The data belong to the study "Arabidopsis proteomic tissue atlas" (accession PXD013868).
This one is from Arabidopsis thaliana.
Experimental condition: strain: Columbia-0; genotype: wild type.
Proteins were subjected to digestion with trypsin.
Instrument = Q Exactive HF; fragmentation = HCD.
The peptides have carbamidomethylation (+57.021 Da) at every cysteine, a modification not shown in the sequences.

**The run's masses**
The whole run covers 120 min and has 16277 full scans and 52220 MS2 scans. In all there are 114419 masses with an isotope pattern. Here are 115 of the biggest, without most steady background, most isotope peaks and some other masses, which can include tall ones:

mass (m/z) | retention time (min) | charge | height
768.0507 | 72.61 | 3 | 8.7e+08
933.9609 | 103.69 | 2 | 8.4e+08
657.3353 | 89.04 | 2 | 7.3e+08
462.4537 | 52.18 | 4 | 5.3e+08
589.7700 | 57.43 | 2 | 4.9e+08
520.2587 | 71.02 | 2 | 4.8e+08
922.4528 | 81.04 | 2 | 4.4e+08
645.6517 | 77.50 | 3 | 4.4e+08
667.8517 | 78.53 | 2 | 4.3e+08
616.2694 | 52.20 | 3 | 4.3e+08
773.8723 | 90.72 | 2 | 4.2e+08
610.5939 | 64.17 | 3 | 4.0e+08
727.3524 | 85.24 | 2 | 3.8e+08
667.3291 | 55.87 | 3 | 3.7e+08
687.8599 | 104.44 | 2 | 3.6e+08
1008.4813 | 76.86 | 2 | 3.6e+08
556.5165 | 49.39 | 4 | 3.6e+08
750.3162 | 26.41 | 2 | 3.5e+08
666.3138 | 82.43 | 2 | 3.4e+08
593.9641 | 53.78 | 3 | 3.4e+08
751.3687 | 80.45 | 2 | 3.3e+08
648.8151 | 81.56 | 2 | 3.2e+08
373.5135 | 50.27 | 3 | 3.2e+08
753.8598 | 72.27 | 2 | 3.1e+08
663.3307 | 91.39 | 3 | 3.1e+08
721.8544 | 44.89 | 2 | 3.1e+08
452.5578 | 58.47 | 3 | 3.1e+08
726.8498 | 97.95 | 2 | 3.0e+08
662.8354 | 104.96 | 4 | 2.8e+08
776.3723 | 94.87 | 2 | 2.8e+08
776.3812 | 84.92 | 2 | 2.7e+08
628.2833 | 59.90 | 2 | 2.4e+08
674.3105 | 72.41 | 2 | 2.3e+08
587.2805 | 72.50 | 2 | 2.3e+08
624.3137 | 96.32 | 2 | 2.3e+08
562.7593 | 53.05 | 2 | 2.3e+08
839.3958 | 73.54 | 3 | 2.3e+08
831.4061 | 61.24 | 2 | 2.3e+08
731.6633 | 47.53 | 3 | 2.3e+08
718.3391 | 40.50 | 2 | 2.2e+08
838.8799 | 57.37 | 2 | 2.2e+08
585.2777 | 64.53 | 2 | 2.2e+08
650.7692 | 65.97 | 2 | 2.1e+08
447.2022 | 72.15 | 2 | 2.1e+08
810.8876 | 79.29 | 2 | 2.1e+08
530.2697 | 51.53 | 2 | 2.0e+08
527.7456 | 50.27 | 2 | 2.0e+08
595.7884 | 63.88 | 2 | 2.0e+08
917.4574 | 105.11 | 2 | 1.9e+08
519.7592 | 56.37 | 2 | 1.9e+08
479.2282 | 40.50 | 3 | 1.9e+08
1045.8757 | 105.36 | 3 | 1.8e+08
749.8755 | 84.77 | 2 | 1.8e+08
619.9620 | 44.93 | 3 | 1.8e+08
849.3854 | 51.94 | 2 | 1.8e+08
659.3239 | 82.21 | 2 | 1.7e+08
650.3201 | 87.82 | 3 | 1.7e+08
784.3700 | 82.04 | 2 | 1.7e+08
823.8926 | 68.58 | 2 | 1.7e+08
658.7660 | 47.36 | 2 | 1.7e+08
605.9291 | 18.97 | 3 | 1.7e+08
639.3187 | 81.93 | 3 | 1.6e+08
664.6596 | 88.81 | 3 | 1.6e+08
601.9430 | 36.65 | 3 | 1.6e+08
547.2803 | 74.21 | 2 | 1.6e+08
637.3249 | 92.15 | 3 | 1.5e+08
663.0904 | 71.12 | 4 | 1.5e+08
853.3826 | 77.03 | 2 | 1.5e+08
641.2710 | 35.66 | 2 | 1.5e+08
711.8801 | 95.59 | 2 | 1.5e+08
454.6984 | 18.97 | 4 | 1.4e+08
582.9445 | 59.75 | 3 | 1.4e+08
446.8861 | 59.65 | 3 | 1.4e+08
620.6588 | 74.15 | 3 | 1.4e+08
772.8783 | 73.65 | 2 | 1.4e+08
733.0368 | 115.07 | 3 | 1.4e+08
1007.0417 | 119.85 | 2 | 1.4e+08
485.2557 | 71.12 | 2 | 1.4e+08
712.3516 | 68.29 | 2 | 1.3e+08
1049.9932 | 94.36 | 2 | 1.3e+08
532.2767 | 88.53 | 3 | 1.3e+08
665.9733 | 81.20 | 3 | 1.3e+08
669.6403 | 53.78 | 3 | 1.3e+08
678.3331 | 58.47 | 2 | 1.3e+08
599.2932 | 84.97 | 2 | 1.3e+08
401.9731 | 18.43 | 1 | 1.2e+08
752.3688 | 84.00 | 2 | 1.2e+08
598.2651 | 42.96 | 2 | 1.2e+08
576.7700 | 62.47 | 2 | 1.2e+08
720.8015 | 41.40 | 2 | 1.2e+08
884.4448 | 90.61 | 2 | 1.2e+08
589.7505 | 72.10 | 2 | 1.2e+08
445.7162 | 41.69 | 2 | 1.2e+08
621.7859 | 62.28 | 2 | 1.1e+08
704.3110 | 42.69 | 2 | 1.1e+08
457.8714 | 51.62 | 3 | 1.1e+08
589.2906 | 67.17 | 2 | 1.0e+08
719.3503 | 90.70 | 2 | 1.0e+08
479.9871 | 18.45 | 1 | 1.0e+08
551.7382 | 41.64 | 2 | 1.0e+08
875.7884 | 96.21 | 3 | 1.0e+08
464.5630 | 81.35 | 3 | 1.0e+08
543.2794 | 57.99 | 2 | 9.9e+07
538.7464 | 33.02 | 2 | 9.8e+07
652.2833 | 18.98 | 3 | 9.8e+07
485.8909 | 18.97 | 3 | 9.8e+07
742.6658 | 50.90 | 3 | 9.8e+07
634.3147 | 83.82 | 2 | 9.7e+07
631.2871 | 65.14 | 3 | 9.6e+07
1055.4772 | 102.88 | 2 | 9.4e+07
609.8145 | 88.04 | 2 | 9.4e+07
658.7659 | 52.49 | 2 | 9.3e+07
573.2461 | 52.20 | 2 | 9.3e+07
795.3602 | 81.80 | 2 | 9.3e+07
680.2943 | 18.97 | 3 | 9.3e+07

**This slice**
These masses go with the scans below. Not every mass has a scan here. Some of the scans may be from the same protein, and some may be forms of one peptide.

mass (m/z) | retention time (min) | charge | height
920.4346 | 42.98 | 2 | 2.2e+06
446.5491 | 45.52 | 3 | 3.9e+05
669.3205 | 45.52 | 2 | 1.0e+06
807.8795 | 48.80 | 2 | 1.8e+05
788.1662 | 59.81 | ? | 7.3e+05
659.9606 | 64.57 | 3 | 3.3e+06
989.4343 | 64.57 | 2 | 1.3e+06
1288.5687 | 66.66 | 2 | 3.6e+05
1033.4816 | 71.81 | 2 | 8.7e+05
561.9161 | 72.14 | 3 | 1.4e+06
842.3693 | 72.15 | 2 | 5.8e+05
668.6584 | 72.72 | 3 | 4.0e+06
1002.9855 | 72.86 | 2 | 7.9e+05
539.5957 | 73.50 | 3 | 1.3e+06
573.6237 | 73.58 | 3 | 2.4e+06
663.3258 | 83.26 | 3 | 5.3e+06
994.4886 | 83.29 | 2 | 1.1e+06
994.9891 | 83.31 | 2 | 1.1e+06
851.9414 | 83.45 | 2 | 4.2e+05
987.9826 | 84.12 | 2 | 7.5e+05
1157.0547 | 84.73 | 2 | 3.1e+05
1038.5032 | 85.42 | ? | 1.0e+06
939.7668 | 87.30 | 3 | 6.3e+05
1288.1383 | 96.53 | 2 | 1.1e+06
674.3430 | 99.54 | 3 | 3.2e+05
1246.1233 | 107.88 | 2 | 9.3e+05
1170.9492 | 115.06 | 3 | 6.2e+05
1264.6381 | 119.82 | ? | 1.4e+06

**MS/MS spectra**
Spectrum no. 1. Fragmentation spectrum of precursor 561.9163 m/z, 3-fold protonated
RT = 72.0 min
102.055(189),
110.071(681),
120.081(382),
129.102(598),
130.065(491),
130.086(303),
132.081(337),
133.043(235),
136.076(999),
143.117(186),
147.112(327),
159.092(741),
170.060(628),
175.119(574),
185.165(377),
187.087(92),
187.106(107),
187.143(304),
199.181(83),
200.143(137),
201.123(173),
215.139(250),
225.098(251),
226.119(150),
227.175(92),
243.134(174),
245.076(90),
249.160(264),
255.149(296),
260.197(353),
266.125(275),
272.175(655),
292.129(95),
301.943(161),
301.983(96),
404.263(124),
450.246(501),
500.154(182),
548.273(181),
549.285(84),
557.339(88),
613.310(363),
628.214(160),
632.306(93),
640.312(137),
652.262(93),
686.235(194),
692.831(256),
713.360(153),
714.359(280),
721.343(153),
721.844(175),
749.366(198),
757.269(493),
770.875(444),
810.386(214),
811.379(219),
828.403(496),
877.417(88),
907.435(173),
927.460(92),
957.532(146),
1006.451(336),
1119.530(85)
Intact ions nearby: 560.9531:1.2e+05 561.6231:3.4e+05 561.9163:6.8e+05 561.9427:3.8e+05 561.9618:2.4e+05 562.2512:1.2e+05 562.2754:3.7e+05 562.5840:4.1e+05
Candidates:
- SHCDWAVNTYFQR	99%
From: hypothetical protein (AT9943_LOCUS6273, A0A7G2E578)
Peaks accounted for:
ion	m/z
immonium H	110.071
immonium F	120.081
immonium C(cam)	133.043
immonium Y	136.076
immonium W	159.092
y1	175.119
b2	225.098
y3	450.246
b4	500.154
y4	613.310
b5	686.235
y5	714.359
b6	757.269
y6-H2O	810.386
y6-NH3	811.379
y6	828.403
y7	927.460

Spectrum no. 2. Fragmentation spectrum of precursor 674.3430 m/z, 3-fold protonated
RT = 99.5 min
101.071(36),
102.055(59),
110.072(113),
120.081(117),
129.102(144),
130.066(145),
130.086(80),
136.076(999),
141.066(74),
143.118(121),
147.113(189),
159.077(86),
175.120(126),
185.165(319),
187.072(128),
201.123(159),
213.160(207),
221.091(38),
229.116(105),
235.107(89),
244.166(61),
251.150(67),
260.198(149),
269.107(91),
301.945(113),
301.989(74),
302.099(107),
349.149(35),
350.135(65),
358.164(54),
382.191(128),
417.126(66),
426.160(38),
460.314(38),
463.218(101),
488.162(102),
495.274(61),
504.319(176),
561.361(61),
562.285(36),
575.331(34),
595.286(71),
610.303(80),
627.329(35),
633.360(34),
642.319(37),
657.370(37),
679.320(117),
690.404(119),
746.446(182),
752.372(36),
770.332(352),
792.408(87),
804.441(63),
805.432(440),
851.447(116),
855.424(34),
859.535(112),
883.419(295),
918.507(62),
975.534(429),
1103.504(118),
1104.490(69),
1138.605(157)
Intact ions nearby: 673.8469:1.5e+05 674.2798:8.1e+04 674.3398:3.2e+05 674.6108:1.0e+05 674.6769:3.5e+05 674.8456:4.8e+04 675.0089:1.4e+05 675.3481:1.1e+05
Candidates:
- MHLIDCLYGLDETTVLK	99%
From: Hydroxyethylthiazole kinase (THIM, Q9LIQ4)
Peaks accounted for:
ion	m/z
immonium E	102.055
immonium H	110.072
y1-H2O	129.102
y1-NH3	130.086
immonium Y	136.076
y1	147.113
internal VL-CO	185.165
internal TV	201.123
internal VL	213.160
internal YG	221.091
internal ID	229.116
internal HL	251.150
y2	260.198
b2	269.107
internal LDE	358.164
b3	382.191
y4	460.314
b4	495.274
y5	561.361
b5	610.303
y6	690.404
b6	770.332
y7	805.432
a7	855.424
b7	883.419
y8	918.507
y9	975.534
b9	1103.504
y10	1138.605

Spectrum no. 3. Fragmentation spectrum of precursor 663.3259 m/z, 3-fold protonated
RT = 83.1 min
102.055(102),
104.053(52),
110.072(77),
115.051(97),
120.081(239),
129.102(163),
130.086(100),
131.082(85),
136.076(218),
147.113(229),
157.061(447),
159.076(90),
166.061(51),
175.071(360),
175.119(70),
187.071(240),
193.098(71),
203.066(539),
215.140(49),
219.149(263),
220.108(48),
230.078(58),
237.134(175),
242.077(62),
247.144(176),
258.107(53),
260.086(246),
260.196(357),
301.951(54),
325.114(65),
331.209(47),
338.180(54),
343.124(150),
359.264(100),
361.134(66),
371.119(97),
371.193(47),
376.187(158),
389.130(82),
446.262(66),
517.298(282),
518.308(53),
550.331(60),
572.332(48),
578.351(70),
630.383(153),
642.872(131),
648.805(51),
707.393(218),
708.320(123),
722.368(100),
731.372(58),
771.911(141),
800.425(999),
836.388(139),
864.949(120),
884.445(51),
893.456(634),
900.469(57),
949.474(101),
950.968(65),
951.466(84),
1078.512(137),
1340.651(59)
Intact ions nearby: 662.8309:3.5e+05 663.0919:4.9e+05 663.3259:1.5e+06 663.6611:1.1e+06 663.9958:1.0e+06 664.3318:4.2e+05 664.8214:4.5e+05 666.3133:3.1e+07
Candidates:
- SDGEGEEERPVEALMVLK	99%
From: a variant or close relative of Inositol hexakisphosphate and diphosphoinositol-pentakisphosphate kinase VIP1 (VIP1, F4J8C6)
Peaks accounted for:
ion	m/z
immonium E	102.055
immonium M	104.053
y1-H2O	129.102
y1-NH3	130.086
y1	147.113
internal GE-CO	159.076
a2	175.071
internal GE	187.071
b2	203.066
b3-H2O	242.077
b3	260.086
y2	260.196
y3	359.264
a4	361.134
b4-H2O	371.119
b4	389.130
y10²⁺	578.351
y11²⁺	642.872
y12²⁺	707.393
y13²⁺	771.911
y14²⁺	800.425
y15²⁺	864.949
y16-H2O²⁺	884.445
y16²⁺	893.456
y17²⁺	950.968
y17²⁺ 13C	951.466
Probable co-eluting peptide: VHTVLISTQHDETVTNDEIAADLK (4+, m/z 663.09): b2 237.134, b3 338.180, y4 446.262, y5 517.298, b5 550.331, y6 630.383

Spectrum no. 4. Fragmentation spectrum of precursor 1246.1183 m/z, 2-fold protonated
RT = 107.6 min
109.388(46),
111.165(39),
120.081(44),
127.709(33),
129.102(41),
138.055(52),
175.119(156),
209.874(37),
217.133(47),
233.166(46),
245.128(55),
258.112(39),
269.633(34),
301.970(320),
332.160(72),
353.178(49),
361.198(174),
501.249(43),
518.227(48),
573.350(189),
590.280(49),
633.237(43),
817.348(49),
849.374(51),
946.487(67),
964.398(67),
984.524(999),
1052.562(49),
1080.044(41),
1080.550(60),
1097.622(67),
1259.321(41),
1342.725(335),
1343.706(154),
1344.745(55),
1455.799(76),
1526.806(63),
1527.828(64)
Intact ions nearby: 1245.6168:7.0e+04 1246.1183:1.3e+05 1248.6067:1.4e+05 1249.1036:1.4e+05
Candidates: not identified
A peptide near this m/z would explain some peaks: FPSPAYADDALGSTIPQADLVWR (2+, m/z 1245.62): y1 175.119, b2 245.128, b3 332.160, y2 361.198, y4 573.350, b8 849.374, b9 964.398, y8 984.524, y13 1455.799

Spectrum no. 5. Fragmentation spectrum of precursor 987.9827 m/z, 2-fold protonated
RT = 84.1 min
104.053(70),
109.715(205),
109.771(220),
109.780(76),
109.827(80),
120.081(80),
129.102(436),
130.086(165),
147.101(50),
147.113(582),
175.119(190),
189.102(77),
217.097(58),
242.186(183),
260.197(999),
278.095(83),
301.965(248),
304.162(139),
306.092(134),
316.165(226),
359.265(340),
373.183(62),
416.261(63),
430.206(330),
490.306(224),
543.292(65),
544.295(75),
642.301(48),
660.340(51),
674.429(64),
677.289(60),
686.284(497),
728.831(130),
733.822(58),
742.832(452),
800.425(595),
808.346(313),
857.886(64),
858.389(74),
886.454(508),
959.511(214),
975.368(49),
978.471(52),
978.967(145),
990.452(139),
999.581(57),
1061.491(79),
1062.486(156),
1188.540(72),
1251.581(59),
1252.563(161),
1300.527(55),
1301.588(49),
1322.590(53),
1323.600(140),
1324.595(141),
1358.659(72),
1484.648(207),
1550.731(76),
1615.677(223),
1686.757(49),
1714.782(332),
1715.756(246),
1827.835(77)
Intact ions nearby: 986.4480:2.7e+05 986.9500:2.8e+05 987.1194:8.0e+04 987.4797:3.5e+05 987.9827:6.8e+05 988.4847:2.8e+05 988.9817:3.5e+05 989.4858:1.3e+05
Candidates:
- SDGDGEEERPVEALMVLK with an M+1 precursor	99%
From: Inositol hexakisphosphate and diphosphoinositol-pentakisphosphate kinase VIP1 (VIP1, F4J8C6)
Peaks accounted for:
ion	m/z
immonium M	104.053
y1-H2O	129.102
y1-NH3	130.086
y1	147.113
y2-H2O	242.186
y2	260.197
y3	359.265
y4	490.306
y6	674.429
b13-H2O²⁺	677.289
b13²⁺	686.284
b14-H2O²⁺	733.822
b14²⁺	742.832
y14²⁺	800.425
b15²⁺	808.346
b16²⁺	857.886
b16²⁺ 13C	858.389
y16²⁺	886.454
b9	975.368
precursor-H2O²⁺	978.471
precursor-NH3²⁺	978.967
y9	999.581
b12	1300.527
b14	1484.648
b15	1615.677
a16	1686.757
b16	1714.782
b17	1827.835

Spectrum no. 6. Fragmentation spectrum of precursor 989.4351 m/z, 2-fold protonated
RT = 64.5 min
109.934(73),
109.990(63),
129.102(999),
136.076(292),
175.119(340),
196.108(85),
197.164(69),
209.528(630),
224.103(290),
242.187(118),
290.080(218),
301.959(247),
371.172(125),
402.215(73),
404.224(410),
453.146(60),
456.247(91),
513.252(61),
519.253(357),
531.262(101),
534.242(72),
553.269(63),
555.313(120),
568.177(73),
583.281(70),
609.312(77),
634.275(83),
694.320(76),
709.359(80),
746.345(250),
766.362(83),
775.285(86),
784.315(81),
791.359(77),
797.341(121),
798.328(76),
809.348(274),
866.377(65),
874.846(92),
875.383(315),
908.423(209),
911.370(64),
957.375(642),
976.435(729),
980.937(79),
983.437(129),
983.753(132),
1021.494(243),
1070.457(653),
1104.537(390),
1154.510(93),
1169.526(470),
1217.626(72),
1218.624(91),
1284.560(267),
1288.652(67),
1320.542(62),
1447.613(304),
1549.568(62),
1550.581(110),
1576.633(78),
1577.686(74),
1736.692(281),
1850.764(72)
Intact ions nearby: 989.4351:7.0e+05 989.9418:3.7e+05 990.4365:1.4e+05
Candidates:
- KLCEYDVICYDDQTR	99%
From: Alpha/beta-Hydrolases superfamily protein (MAGL5, Q9FVW6)
Peaks accounted for:
ion	m/z
immonium Y	136.076
y1	175.119
b2	242.187
internal CE	290.080
b3	402.215
y3	404.224
internal CEY	453.146
b4-H2O	513.252
y4	519.253
b4	531.262
y5	634.275
b5	694.320
y6	797.341
b6	809.348
b7	908.423
y7	957.375
precursor-NH3²⁺	980.937
b8	1021.494
y8	1070.457
y9	1169.526
y10	1284.560
y11	1447.613
y12	1576.633
y13	1736.692

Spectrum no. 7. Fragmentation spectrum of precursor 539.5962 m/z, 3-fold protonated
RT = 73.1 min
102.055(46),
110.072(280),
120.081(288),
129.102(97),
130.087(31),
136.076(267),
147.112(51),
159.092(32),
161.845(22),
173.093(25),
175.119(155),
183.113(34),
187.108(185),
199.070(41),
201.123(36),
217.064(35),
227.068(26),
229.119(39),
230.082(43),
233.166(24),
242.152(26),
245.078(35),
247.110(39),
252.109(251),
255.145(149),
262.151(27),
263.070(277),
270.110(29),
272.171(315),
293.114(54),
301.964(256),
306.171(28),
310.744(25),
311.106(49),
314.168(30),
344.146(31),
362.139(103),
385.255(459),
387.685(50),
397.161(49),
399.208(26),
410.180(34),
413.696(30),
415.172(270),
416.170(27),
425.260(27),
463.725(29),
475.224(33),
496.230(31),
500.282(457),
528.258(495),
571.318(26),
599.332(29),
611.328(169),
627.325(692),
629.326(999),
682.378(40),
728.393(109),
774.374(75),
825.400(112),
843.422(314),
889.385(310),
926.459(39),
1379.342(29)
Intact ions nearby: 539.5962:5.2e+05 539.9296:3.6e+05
Candidates:
- HNYLVM[Oxidation]DVEDIPR	99%
From: Acetolactate synthase, chloroplastic (ALS, P17597)
Peaks accounted for:
ion	m/z
immonium E	102.055
immonium H	110.072
immonium Y	136.076
y1	175.119
internal VE-CO	201.123
internal ED-H2O	227.068
internal VE	229.119
internal ED	245.078
internal VM[Oxidation]	247.110
b2	252.109
y2-NH3	255.145
internal M[Oxidation]D	263.070
y2	272.171
b5²⁺	314.168
internal DVE	344.146
internal VM[Oxidation]D	362.139
y3	385.255
b6²⁺	387.685
b3-H2O	397.161
y7-NH3²⁺	413.696
b3	415.172
internal LVM[Oxidation]D	475.224
y4	500.282
b4	528.258
a5	599.332
b5	627.325
y5	629.326
y6	728.393
y7-H2O	825.400
y7	843.422
b7	889.385
y8-CH4SO	926.459

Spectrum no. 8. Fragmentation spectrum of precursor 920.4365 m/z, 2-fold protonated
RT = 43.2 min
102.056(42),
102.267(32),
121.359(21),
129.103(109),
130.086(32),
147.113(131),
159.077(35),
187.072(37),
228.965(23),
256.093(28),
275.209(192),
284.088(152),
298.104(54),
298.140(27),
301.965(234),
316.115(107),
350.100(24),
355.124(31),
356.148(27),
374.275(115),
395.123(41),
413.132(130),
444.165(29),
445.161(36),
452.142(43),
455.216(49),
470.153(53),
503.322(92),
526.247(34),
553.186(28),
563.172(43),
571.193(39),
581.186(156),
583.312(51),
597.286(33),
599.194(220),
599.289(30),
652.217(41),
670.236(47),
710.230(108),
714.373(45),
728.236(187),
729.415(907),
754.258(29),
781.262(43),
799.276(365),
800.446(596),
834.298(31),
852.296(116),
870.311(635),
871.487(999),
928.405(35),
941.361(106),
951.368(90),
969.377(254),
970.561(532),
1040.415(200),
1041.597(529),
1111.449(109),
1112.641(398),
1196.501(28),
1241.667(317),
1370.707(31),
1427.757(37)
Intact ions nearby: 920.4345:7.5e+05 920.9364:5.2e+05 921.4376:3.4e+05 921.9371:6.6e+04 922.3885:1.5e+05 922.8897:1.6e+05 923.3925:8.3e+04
Candidates:
- D[Dehydrated]GEEGEEAAVAAPEEVKK	80%
From: Small ribosomal subunit protein eS8z (RPS8A, Q93VG5), if the peptide is right
Peaks accounted for:
ion	m/z
immonium E	102.056
y1-H2O	129.103
y1-NH3	130.086
y1	147.113
internal GE-CO	159.077
internal GE	187.072
a3	256.093
y2	275.209
b3	284.088
internal GEE-H2O	298.104
internal APE	298.140
internal GEE	316.115
internal PEE	356.148
y3	374.275
b4-H2O	395.123
b4	413.132
b5-H2O	452.142
internal PEEV	455.216
b5	470.153
y4	503.322
b6-H2O	581.186
internal PEEVK	583.312
b6	599.194
b7-H2O	710.230
y14²⁺	714.373
b7	728.236
y6	729.415
b8-H2O	781.262
b8	799.276
y7	800.446
b9-H2O	852.296
b9	870.311
y8	871.487
b10-H2O	951.368
b10	969.377
y9	970.561
b11	1040.415
y10	1041.597
b12	1111.449
y11	1112.641
y12	1241.667
y13	1370.707
y14	1427.757

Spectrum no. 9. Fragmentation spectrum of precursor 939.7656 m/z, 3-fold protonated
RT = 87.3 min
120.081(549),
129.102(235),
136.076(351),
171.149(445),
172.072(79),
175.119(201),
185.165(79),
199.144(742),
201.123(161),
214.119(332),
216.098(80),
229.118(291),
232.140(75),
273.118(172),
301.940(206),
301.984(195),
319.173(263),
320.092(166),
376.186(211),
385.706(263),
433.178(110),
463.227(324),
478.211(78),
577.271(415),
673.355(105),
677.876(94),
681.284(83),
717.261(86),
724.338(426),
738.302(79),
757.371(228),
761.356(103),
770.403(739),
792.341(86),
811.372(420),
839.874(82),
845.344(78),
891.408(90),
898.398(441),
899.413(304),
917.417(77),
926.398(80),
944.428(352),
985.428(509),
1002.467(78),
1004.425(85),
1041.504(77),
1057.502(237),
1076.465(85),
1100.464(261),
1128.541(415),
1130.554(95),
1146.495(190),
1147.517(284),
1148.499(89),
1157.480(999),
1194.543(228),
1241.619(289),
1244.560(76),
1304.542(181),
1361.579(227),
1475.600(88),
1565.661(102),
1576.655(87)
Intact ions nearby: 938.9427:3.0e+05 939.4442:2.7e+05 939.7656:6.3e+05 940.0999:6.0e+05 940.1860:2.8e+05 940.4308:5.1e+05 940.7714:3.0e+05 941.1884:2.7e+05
Candidates:
- IDEDEDKVLALTNGFGDSSSFNGSSGR	99%
From: Hyccin (At5g64090, A0A178UFA2)
Peaks accounted for:
ion	m/z
immonium F	120.081
internal NG	172.072
y1	175.119
a2	201.123
internal TN	216.098
b2	229.118
y2	232.140
internal TNG	273.118
y3	319.173
y5	463.227
y6	577.271
y14²⁺	681.284
b6	717.261
y7	724.338
y15²⁺	738.302
b14²⁺	757.371
y8	811.372
b7	845.344
y9	898.398
b8-H2O	926.398
b8	944.428
y10	985.428
b9	1057.502
y11	1100.464
b10	1128.541
y12	1157.480
b11	1241.619
y13	1304.542
y14	1361.579
y15	1475.600
y16	1576.655

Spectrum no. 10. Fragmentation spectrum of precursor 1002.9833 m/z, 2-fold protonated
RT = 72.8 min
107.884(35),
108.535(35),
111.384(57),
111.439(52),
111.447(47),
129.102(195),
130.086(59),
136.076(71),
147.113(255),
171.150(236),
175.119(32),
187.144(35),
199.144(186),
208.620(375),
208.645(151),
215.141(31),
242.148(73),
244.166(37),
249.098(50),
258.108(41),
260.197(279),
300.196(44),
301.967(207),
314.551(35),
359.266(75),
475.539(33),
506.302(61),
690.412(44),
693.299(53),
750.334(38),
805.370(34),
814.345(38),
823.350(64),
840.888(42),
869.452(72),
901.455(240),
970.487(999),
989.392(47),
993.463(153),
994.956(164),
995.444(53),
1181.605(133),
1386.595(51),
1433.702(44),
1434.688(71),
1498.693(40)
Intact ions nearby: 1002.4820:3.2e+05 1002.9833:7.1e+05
Candidates:
- SDGEGEEERPVEALM[Oxidation]VLK with an M+1 precursor	90%
From: a variant or close relative of Inositol hexakisphosphate and diphosphoinositol-pentakisphosphate kinase VIP1 (VIP1, F4J8C6)
Peaks accounted for:
ion	m/z
y1-H2O	129.102
y1-NH3	130.086
y1	147.113
y2	260.197
y3	359.266
y4	506.302
y6	690.412
b13²⁺	693.299
b15-H2O²⁺	814.345
b15²⁺	823.350
y16-CH4SO²⁺	869.452
y16²⁺	901.455
precursor-CH4SO²⁺	970.487
b9	989.392
precursor-H2O²⁺	993.463
b14	1498.693

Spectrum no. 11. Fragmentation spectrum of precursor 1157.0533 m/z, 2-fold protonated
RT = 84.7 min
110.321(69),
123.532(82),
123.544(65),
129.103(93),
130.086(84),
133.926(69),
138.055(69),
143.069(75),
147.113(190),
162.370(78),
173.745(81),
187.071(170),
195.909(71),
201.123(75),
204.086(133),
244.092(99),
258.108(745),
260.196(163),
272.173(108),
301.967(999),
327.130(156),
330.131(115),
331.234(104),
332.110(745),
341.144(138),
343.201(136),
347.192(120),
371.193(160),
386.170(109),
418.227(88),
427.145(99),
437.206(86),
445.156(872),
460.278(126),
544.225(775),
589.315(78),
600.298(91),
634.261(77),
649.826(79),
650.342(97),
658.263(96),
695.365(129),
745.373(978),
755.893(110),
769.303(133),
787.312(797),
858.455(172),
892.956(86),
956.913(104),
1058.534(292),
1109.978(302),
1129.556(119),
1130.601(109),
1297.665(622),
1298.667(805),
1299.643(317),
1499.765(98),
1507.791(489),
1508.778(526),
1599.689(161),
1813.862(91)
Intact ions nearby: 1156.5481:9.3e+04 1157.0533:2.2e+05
Candidates:
- GEAIQTIDM[Oxidation]N[Deamidated]QDNYLEEAIK with an M+1 precursor	30%
- GEAIQTIDM[Oxidation]NQDN[Deamidated]YLEEAIK with an M+1 precursor	30%
- GEAIQTIDM[Oxidation]NQDNYLEEAIK with an M+2 precursor	20%
- GEAIQTIDM[Oxidation]NQ[Deamidated]DNYLEEAIK with an M+1 precursor	5%
A deamidated peptide is hard to tell from a heavier isotope of the unmodified one.
From: Callose synthase 10 (CALS10, Q9SJM0)
Peaks accounted for, taking the likeliest candidate:
ion	m/z
y1-H2O	129.103
y1-NH3	130.086
y1	147.113
b2	187.071
b3	258.108
y2	260.196
y3	331.234
a4	343.201
b4	371.193
y4	460.278
y5	589.315
b6	600.298
b7-H2O	695.365
y13	1599.689

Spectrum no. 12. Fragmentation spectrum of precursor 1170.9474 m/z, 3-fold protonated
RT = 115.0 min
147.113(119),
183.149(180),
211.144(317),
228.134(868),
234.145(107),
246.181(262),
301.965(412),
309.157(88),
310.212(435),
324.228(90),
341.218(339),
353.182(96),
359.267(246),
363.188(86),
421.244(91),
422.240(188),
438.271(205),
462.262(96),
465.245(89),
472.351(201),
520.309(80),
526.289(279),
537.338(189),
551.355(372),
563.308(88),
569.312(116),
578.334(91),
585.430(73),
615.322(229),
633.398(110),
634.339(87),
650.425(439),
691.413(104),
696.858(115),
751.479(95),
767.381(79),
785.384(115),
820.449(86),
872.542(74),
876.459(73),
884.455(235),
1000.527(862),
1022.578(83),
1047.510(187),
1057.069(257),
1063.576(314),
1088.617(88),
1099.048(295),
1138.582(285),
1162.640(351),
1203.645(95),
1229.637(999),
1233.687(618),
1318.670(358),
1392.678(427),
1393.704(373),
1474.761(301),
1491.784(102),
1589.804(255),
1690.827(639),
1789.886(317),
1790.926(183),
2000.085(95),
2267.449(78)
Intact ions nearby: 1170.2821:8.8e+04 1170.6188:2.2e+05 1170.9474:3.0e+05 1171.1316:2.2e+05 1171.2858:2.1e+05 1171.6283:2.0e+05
Candidates:
- LHDVLLESGVVAPPNLFSEVYPQQLEATVESK with an M+2 precursor	98%
From: Probable serine/threonine-protein kinase SIS8 (SIS8, Q9C9U5)
Peaks accounted for:
ion	m/z
y1	147.113
internal NL	228.134
y2	234.145
y6-NH3²⁺	309.157
y3	363.188
internal PPNL	422.240
y4	462.262
b4	465.245
y5	563.308
internal PPNLF	569.312
b5	578.334
y11²⁺	615.322
y6	634.339
b6	691.413
y12²⁺	696.858
b7	820.449
y8	876.459
b19-H2O²⁺	1000.527
b10	1063.576
y20²⁺	1138.582
b11	1162.640
y11	1229.637
b12	1233.687
y12	1392.678
y13-NH3	1474.761
y13	1491.784
y15-NH3	1690.827
b19-H2O	2000.085

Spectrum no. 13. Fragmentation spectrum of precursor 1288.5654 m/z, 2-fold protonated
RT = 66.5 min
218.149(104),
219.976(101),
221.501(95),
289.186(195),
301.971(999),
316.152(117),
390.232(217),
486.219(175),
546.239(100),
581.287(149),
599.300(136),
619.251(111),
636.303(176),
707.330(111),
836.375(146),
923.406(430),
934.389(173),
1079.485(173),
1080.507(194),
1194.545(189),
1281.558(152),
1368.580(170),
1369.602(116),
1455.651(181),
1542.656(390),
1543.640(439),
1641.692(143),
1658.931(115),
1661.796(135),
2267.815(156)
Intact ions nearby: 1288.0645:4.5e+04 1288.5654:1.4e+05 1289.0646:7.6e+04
Candidates:
- TDVSTLDSDVSSSSN[Deamidated]GVSEADMTAAK with an M+1 precursor	90%
From: Pyruvate, phosphate dikinase regulatory protein 1, chloroplastic (RP1, O49562)
Peaks accounted for:
ion	m/z
y2	218.149
y3	289.186
b3	316.152
y4	390.232
b5-H2O	486.219
b6-H2O	599.300
y6	636.303
y7	707.330
y8	836.375
y9	923.406
b9	934.389
y11	1079.485
y12	1194.545
y13	1281.558
y14	1368.580
y15	1455.651
y16	1542.656

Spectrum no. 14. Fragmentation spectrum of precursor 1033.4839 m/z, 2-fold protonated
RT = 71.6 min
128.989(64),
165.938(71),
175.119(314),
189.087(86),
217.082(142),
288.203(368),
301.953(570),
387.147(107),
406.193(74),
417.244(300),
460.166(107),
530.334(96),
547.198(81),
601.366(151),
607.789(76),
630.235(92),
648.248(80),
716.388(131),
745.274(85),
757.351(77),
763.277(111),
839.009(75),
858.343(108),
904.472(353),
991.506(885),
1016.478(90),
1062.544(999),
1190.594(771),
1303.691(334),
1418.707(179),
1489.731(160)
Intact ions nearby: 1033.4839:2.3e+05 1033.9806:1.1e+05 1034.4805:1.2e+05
Candidates:
- SESTGDADLQASSTDALELR	99%
From: Callose synthase 10 (CALS10, Q9SJM0)
Peaks accounted for:
ion	m/z
y1	175.119
a2	189.087
b2	217.082
y2	288.203
b4-H2O	387.147
y3	417.244
y4	530.334
y5	601.366
b7-H2O	630.235
b7	648.248
y6	716.388
b8-H2O	745.274
b8	763.277
b9-H2O	858.343
y8	904.472
y9	991.506
y10	1062.544
y11	1190.594
y12	1303.691
y13	1418.707
y14	1489.731

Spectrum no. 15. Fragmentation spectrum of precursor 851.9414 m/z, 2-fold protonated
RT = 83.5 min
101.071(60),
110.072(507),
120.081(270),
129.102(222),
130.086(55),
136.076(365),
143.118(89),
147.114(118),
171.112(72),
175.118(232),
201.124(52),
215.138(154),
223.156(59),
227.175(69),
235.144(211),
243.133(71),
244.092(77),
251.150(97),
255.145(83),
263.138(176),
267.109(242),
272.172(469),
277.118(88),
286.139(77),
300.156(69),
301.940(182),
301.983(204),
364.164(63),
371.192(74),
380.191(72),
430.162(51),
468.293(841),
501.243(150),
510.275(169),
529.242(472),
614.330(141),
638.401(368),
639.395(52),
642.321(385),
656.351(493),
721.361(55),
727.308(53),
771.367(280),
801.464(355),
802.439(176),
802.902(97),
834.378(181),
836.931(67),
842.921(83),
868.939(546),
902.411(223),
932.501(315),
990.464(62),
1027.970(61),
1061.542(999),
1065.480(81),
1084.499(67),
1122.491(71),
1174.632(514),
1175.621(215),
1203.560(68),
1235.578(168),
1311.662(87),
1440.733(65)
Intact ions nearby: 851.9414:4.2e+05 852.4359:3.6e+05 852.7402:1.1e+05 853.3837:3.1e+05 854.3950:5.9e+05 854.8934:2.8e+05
Candidates:
- VYEHLEMYGIPVPR	90%
From: Inositol hexakisphosphate and diphosphoinositol-pentakisphosphate kinase VIP1 (VIP1, F4J8C6) (or a close relative)
Peaks accounted for:
ion	m/z
immonium H	110.072
immonium Y	136.076
internal GI-CO	143.118
internal GI	171.112
y1	175.118
internal LE-CO	215.138
internal HL-CO	223.156
a2	235.144
internal LE	243.133
internal HL	251.150
y2-NH3	255.145
b2	263.138
internal EH	267.109
y2	272.172
internal EHL	380.191
y4	468.293
a4	501.243
b4	529.242
a5	614.330
y6	638.401
b5	642.321
y11²⁺	656.351
b6	771.367
y7	801.464
precursor-H2O²⁺	842.921
b7	902.411
y8	932.501
y9	1061.542
b8	1065.480
b9	1122.491
y10	1174.632
b10	1235.578
y12	1440.733

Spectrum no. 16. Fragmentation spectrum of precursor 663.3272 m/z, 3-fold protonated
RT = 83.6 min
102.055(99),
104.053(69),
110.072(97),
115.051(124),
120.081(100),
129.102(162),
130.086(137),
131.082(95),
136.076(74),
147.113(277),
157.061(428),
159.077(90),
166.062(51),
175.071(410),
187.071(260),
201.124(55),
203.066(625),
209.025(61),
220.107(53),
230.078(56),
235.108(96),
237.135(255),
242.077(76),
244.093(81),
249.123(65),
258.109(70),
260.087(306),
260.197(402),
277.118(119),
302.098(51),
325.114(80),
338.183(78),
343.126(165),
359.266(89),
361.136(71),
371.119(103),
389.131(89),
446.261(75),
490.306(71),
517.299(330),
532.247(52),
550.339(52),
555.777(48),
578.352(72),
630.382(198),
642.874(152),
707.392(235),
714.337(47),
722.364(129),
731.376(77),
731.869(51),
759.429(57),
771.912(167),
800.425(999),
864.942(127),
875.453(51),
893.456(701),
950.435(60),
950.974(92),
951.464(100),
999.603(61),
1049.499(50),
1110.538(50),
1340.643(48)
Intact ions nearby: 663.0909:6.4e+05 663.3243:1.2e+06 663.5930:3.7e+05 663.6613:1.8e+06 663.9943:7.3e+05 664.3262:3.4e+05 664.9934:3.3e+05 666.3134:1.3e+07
Same precursor as scan 3. Recurring here: that scan's y10²⁺, y11²⁺, y12²⁺, y13²⁺, y14²⁺, y15²⁺, y16²⁺ and y17²⁺.
Candidates:
- SDGEGEEERPVEALMVLK	99%
From: a variant or close relative of Inositol hexakisphosphate and diphosphoinositol-pentakisphosphate kinase VIP1 (VIP1, F4J8C6)
Peaks accounted for:
ion	m/z
immonium E	102.055
immonium M	104.053
y1-H2O	129.102
y1-NH3	130.086
y1	147.113
internal GE-CO	159.077
a2	175.071
internal GE	187.071
b2	203.066
b3-H2O	242.077
internal GEG	244.093
b3	260.087
y2	260.197
internal DGE	302.098
y3	359.266
a4	361.136
b4-H2O	371.119
b4	389.131
y4	490.306
y10²⁺	578.352
y11²⁺	642.874
y12²⁺	707.392
y13²⁺	771.912
y14²⁺	800.425
y15²⁺	864.942
y16²⁺	893.456
y17²⁺	950.974

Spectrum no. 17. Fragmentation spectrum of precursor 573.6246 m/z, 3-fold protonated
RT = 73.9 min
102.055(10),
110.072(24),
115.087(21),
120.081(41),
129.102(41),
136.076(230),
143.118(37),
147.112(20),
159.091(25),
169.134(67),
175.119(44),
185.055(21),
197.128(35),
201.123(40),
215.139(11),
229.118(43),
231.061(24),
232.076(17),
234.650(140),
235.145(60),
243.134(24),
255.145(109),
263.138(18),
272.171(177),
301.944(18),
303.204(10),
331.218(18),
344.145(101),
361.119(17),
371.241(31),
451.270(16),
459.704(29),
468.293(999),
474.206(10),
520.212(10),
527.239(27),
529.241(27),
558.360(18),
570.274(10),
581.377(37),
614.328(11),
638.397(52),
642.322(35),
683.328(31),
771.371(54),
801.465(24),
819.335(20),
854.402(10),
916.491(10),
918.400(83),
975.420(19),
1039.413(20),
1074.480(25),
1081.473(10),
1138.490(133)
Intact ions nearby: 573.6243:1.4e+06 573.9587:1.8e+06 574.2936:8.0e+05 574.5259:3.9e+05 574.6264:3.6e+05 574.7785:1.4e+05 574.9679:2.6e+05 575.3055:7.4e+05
Relative to scan 15, the neutral mass is about 15.98 Da heavier. Shared peaks include that scan's b4, b5, b6, y1, y2, y4, y6 and y7. Moved by the same mass: scan 15's b7 to 918.400, b8 to 1081.473, b9 to 1138.490.
Candidates:
- VYEHLEM[Oxidation]YGIPVPR	99%
From: Inositol hexakisphosphate and diphosphoinositol-pentakisphosphate kinase VIP1 (VIP1, F4J8C6) (or a close relative)
Peaks accounted for:
ion	m/z
immonium E	102.055
immonium H	110.072
immonium Y	136.076
internal PV-CO	169.134
y1	175.119
internal PV	197.128
internal LE-CO	215.139
y4²⁺	234.650
a2	235.145
internal LE	243.134
y2-NH3	255.145
b2	263.138
y2	272.171
y3	371.241
y4-NH3	451.270
b7²⁺	459.704
y4	468.293
b4	529.241
y5	581.377
a5	614.328
y6	638.397
b5	642.322
b6	771.371
y7	801.465
b7-CH4SO	854.402
b7	918.400
b8	1081.473
b9	1138.490

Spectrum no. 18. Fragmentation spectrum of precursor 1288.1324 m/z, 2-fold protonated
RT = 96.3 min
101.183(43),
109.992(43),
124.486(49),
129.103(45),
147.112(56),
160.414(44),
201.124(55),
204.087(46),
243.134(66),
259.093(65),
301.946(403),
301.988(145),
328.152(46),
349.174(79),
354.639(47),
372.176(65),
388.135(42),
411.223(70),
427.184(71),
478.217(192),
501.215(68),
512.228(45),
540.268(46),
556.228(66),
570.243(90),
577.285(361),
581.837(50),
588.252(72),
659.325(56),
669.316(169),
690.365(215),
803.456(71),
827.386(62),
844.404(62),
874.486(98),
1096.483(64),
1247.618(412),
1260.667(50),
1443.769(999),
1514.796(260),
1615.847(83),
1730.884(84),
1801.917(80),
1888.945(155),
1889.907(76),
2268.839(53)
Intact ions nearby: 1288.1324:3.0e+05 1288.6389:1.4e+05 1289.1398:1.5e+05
Candidates:
- IEEESVSADTAPSANSIALLVESDK	99%
From: SMP-LTD domain-containing protein (At1g73200, A0A5S9WTY4)
Peaks accounted for:
ion	m/z
y1-H2O	129.103
y1	147.112
internal SI	201.124
b2	243.134
internal EE	259.093
y3	349.174
b3	372.176
internal EEE	388.135
y4	478.217
b4	501.215
b5-H2O	570.243
y5	577.285
b5	588.252
b6-H2O	669.316
y6	690.365
y7	803.456
b8-H2O	827.386
y8	874.486
y14	1443.769
y15	1514.796
y16	1615.847
y17	1730.884
y18	1801.917
y19	1888.945

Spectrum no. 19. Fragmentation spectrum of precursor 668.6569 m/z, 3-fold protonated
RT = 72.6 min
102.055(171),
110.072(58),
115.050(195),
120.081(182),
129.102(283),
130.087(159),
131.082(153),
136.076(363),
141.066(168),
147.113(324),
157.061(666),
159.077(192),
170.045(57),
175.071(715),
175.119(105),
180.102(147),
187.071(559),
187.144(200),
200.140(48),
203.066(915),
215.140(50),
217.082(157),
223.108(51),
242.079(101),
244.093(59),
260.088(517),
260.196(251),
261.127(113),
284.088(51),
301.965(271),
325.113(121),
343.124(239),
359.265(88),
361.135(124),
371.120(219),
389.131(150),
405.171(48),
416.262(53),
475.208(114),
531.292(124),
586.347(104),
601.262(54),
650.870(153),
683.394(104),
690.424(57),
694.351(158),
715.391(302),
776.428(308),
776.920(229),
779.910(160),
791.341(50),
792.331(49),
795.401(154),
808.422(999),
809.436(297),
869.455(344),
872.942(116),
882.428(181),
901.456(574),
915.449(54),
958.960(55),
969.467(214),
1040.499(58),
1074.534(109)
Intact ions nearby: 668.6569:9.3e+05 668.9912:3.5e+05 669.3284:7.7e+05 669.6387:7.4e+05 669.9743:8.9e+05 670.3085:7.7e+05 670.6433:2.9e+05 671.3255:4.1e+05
Compared with scan 16, this peptide measures about 15.99 Da heavier. The peaks in common include that scan's b2, b3, b4, y1, y2 and y3. Shifted by that mass, divided by the ion's charge: that scan's y10²⁺ to 586.347, y11²⁺ to 650.870, y12²⁺ to 715.391, y13²⁺ to 779.910, y14²⁺ to 808.422.
Candidates:
- SDGEGEEERPVEALM[Oxidation]VLK	99%
From: a variant or close relative of Inositol hexakisphosphate and diphosphoinositol-pentakisphosphate kinase VIP1 (VIP1, F4J8C6)
Peaks accounted for:
ion	m/z
immonium E	102.055
y1-H2O	129.102
y1-NH3	130.087
y1	147.113
internal GE-CO	159.077
a2	175.071
internal GE	187.071
b2	203.066
b3-H2O	242.079
internal GEG	244.093
b3	260.088
y2	260.196
internal LM[Oxidation]	261.127
y3	359.265
a4	361.135
b4-H2O	371.120
b4	389.131
y10²⁺	586.347
y11²⁺	650.870
y12-CH4SO²⁺	683.394
y6	690.424
y12²⁺	715.391
y14-CH4SO²⁺	776.428
y13²⁺	779.910
y14²⁺	808.422
y16-CH4SO²⁺	869.455
y15²⁺	872.942
y16²⁺	901.456
y17²⁺	958.960
Probable co-eluting peptide: QHEGDLEASASSTYDLQR (3+, m/z 669.64): y1 175.119, y3 416.262, y4 531.292, y5 694.351, y6 795.401, y7 882.428, y8 969.467, y9 1040.499

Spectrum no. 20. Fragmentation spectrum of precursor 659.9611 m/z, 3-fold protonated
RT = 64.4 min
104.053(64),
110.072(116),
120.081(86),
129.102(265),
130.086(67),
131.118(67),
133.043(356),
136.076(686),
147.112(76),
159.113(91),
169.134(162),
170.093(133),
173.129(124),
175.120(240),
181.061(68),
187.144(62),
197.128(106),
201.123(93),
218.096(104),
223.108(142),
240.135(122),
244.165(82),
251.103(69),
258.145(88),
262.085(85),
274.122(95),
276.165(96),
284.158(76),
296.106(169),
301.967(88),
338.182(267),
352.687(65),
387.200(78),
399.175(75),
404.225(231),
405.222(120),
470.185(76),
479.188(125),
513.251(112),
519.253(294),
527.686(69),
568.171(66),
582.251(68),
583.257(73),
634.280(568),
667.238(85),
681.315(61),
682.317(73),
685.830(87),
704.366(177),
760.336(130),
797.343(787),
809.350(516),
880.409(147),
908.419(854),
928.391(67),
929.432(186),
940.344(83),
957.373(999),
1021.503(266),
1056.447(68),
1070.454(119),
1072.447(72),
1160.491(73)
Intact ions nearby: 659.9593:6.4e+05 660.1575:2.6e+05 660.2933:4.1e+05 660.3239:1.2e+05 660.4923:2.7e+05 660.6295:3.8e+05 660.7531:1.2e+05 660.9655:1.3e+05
Same neutral mass as scan 6, in a different charge state and at about the same time. The peaks in common include scan 6's b8, y1, y3, y4, y5, y6, y7 and y8.
Candidates:
- KLCEYDVICYDDQTR	99%
From: Alpha/beta-Hydrolases superfamily protein (MAGL5, Q9FVW6)
Peaks accounted for:
ion	m/z
immonium C(cam)	133.043
immonium Y	136.076
y1	175.120
internal LC	274.122
y2	276.165
y3-NH3	387.200
y6²⁺	399.175
y3	404.225
y7-H2O²⁺	470.185
y7²⁺	479.188
b4-H2O	513.251
y4	519.253
internal CEYD	568.171
y5	634.280
y6	797.343
b6	809.350
b7	908.419
y7-NH3	940.344
y7	957.373
b8	1021.503
y8	1070.454

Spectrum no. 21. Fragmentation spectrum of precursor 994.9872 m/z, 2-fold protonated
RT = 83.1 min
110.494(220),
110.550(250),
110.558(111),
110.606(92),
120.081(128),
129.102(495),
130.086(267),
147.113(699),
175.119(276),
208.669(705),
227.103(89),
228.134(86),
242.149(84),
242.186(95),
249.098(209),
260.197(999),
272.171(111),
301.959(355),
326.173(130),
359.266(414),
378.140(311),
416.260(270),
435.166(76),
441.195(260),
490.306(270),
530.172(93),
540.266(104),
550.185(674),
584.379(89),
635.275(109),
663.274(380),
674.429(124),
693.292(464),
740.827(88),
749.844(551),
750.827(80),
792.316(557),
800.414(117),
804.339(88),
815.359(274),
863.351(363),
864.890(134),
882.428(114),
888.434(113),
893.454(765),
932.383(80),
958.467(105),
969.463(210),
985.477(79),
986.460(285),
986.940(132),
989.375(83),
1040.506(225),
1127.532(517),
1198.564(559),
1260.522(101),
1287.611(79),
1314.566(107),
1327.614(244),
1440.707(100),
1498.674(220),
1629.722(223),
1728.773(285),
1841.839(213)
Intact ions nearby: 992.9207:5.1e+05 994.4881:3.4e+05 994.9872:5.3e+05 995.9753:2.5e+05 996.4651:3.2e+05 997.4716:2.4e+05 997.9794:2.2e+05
Candidates:
- SDGEGEEERPVEALMVLK with an M+1 precursor	99%
From: a variant or close relative of Inositol hexakisphosphate and diphosphoinositol-pentakisphosphate kinase VIP1 (VIP1, F4J8C6)
Peaks accounted for:
ion	m/z
y1-H2O	129.102
y1-NH3	130.086
y1	147.113
y2-H2O	242.186
y2	260.197
internal PVE	326.173
y3	359.266
y4	490.306
y6	674.429
b13²⁺	693.292
b14-H2O²⁺	740.827
b14²⁺	749.844
y14²⁺	800.414
b15²⁺	815.359
b16²⁺	864.890
y16²⁺	893.454
precursor-H2O²⁺	985.477
b9	989.375
b12	1314.566
b14	1498.674
b15	1629.722
b16	1728.773
b17	1841.839

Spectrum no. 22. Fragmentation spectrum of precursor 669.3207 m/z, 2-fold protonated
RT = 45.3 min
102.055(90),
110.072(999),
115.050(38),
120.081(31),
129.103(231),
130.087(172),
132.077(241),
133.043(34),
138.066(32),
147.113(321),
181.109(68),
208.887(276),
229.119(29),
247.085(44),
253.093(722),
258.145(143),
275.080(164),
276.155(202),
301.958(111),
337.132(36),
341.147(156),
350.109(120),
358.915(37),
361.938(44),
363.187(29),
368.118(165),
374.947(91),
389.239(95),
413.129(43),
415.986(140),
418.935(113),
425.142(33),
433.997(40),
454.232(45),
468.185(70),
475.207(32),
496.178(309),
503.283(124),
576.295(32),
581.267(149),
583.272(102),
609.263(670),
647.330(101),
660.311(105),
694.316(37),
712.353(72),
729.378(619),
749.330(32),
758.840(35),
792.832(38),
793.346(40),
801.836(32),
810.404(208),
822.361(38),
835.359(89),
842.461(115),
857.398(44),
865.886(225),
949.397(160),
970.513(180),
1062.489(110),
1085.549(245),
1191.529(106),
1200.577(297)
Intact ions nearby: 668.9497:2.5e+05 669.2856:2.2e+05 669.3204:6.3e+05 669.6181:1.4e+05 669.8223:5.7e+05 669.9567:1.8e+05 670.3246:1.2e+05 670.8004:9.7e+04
Candidates:
- HDDGALPENLEK	99%
From: Pyruvate, phosphate dikinase regulatory protein 1, chloroplastic (RP1, O49562)
Peaks accounted for:
ion	m/z
immonium E	102.055
immonium H	110.072
y1-H2O	129.103
y1-NH3	130.087
y1	147.113
b2	253.093
y2-H2O	258.145
y2	276.155
internal PEN	341.147
b3-H2O	350.109
b3	368.118
y3	389.239
b4	425.142
internal LPEN	454.232
a5	468.185
b9²⁺	475.207
b5	496.178
y4	503.283
a6	581.267
internal PENLE	583.272
b6	609.263
precursor-H2O²⁺	660.311
y6-NH3	712.353
y6	729.378
b8	835.359
y7	842.461
b9	949.397
y9	970.513
b10	1062.489
y10	1085.549
b11	1191.529
y11	1200.577

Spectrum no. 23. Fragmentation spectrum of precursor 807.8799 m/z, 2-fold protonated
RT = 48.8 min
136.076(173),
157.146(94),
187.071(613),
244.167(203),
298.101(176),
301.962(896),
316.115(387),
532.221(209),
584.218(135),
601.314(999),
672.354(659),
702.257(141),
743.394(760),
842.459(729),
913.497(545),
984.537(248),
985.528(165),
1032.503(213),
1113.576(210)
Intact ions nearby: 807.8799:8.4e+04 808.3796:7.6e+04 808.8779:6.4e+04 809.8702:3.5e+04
Candidates:
- GEEGEEAAVAAPEEVK	99%
From: Small ribosomal subunit protein eS8z (RPS8A, Q93VG5)
Peaks accounted for:
ion	m/z
b2	187.071
b3-H2O	298.101
b3	316.115
y5	601.314
y6	672.354
b7	702.257
y7	743.394
y8	842.459
y9	913.497
y10	984.537
y11	1113.576

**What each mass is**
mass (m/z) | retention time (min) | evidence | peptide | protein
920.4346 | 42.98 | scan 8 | D[Dehydrated]GEEGEEAAVAAPEEVKK (uncertain) | RPS8A, if the peptide is right
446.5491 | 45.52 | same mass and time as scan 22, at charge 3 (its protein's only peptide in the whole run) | HDDGALPENLEK | RP1 (rests on one peptide)
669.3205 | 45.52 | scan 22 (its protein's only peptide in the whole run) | HDDGALPENLEK | RP1 (rests on one peptide)
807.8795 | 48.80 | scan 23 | GEEGEEAAVAAPEEVK | RPS8A
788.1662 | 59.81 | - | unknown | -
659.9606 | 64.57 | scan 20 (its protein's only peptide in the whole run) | KLCEYDVICYDDQTR | MAGL5 (rests on one peptide)
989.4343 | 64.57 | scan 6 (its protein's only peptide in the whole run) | KLCEYDVICYDDQTR | MAGL5 (rests on one peptide)
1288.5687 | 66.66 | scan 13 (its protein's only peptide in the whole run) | TDVSTLDSDVSSSSN[Deamidated]GVSEADMTAAK with an M+1 precursor | RP1 (rests on one peptide)
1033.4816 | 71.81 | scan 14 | SESTGDADLQASSTDALELR | CALS10
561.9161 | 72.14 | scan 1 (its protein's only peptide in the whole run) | SHCDWAVNTYFQR | hypothetical protein (A0A7G2E578) (rests on one peptide)
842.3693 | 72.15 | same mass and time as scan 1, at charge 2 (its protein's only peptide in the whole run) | SHCDWAVNTYFQR | hypothetical protein (A0A7G2E578) (rests on one peptide)
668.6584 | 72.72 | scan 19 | SDGEGEEERPVEALM[Oxidation]VLK | a variant or close relative of VIP1
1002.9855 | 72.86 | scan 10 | SDGEGEEERPVEALM[Oxidation]VLK with an M+1 precursor | a variant or close relative of VIP1
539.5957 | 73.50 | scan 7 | HNYLVM[Oxidation]DVEDIPR | ALS
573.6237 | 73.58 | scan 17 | VYEHLEM[Oxidation]YGIPVPR | VIP1 (or a close relative)
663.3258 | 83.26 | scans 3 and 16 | SDGEGEEERPVEALMVLK | a variant or close relative of VIP1
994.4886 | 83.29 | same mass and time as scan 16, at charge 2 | SDGEGEEERPVEALMVLK | a variant or close relative of VIP1
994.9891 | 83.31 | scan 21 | SDGEGEEERPVEALMVLK with an M+1 precursor | a variant or close relative of VIP1
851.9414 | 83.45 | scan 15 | VYEHLEMYGIPVPR | VIP1 (or a close relative)
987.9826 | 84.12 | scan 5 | SDGDGEEERPVEALMVLK with an M+1 precursor | VIP1
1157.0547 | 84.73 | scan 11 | GEAIQTIDM[Oxidation]N[Deamidated]QDNYLEEAIK with an M+1 precursor (uncertain) | CALS10
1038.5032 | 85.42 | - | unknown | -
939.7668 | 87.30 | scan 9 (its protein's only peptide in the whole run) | IDEDEDKVLALTNGFGDSSSFNGSSGR | Hyccin (A0A178UFA2) (rests on one peptide)
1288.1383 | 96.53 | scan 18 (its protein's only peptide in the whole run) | IEEESVSADTAPSANSIALLVESDK | SMP-LTD domain-containing protein (A0A5S9WTY4) (rests on one peptide)
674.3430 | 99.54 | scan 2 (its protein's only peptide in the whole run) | MHLIDCLYGLDETTVLK | THIM (rests on one peptide)
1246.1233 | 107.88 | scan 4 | unknown | -
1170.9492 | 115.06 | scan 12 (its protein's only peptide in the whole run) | LHDVLLESGVVAPPNLFSEVYPQQLEATVESK with an M+2 precursor | SIS8 (rests on one peptide)
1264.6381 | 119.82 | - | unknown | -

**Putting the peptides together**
- Scans 3, 5, 10, 15, 16, 17, 19 and 21: 3 peptides of Inositol hexakisphosphate and diphosphoinositol-pentakisphosphate kinase VIP1 (VIP1, F4J8C6) or of its close relatives.
- Scans 11 and 14: 2 peptides of Callose synthase 10 (CALS10, Q9SJM0). These scans cover residues 1111-1130 and 1293-1312 of its 1904 residues.
- Scans 13 and 22: 2 peptides of Pyruvate, phosphate dikinase regulatory protein 1, chloroplastic (RP1, O49562). These scans cover residues 91-116 and 251-262 of its 403 residues.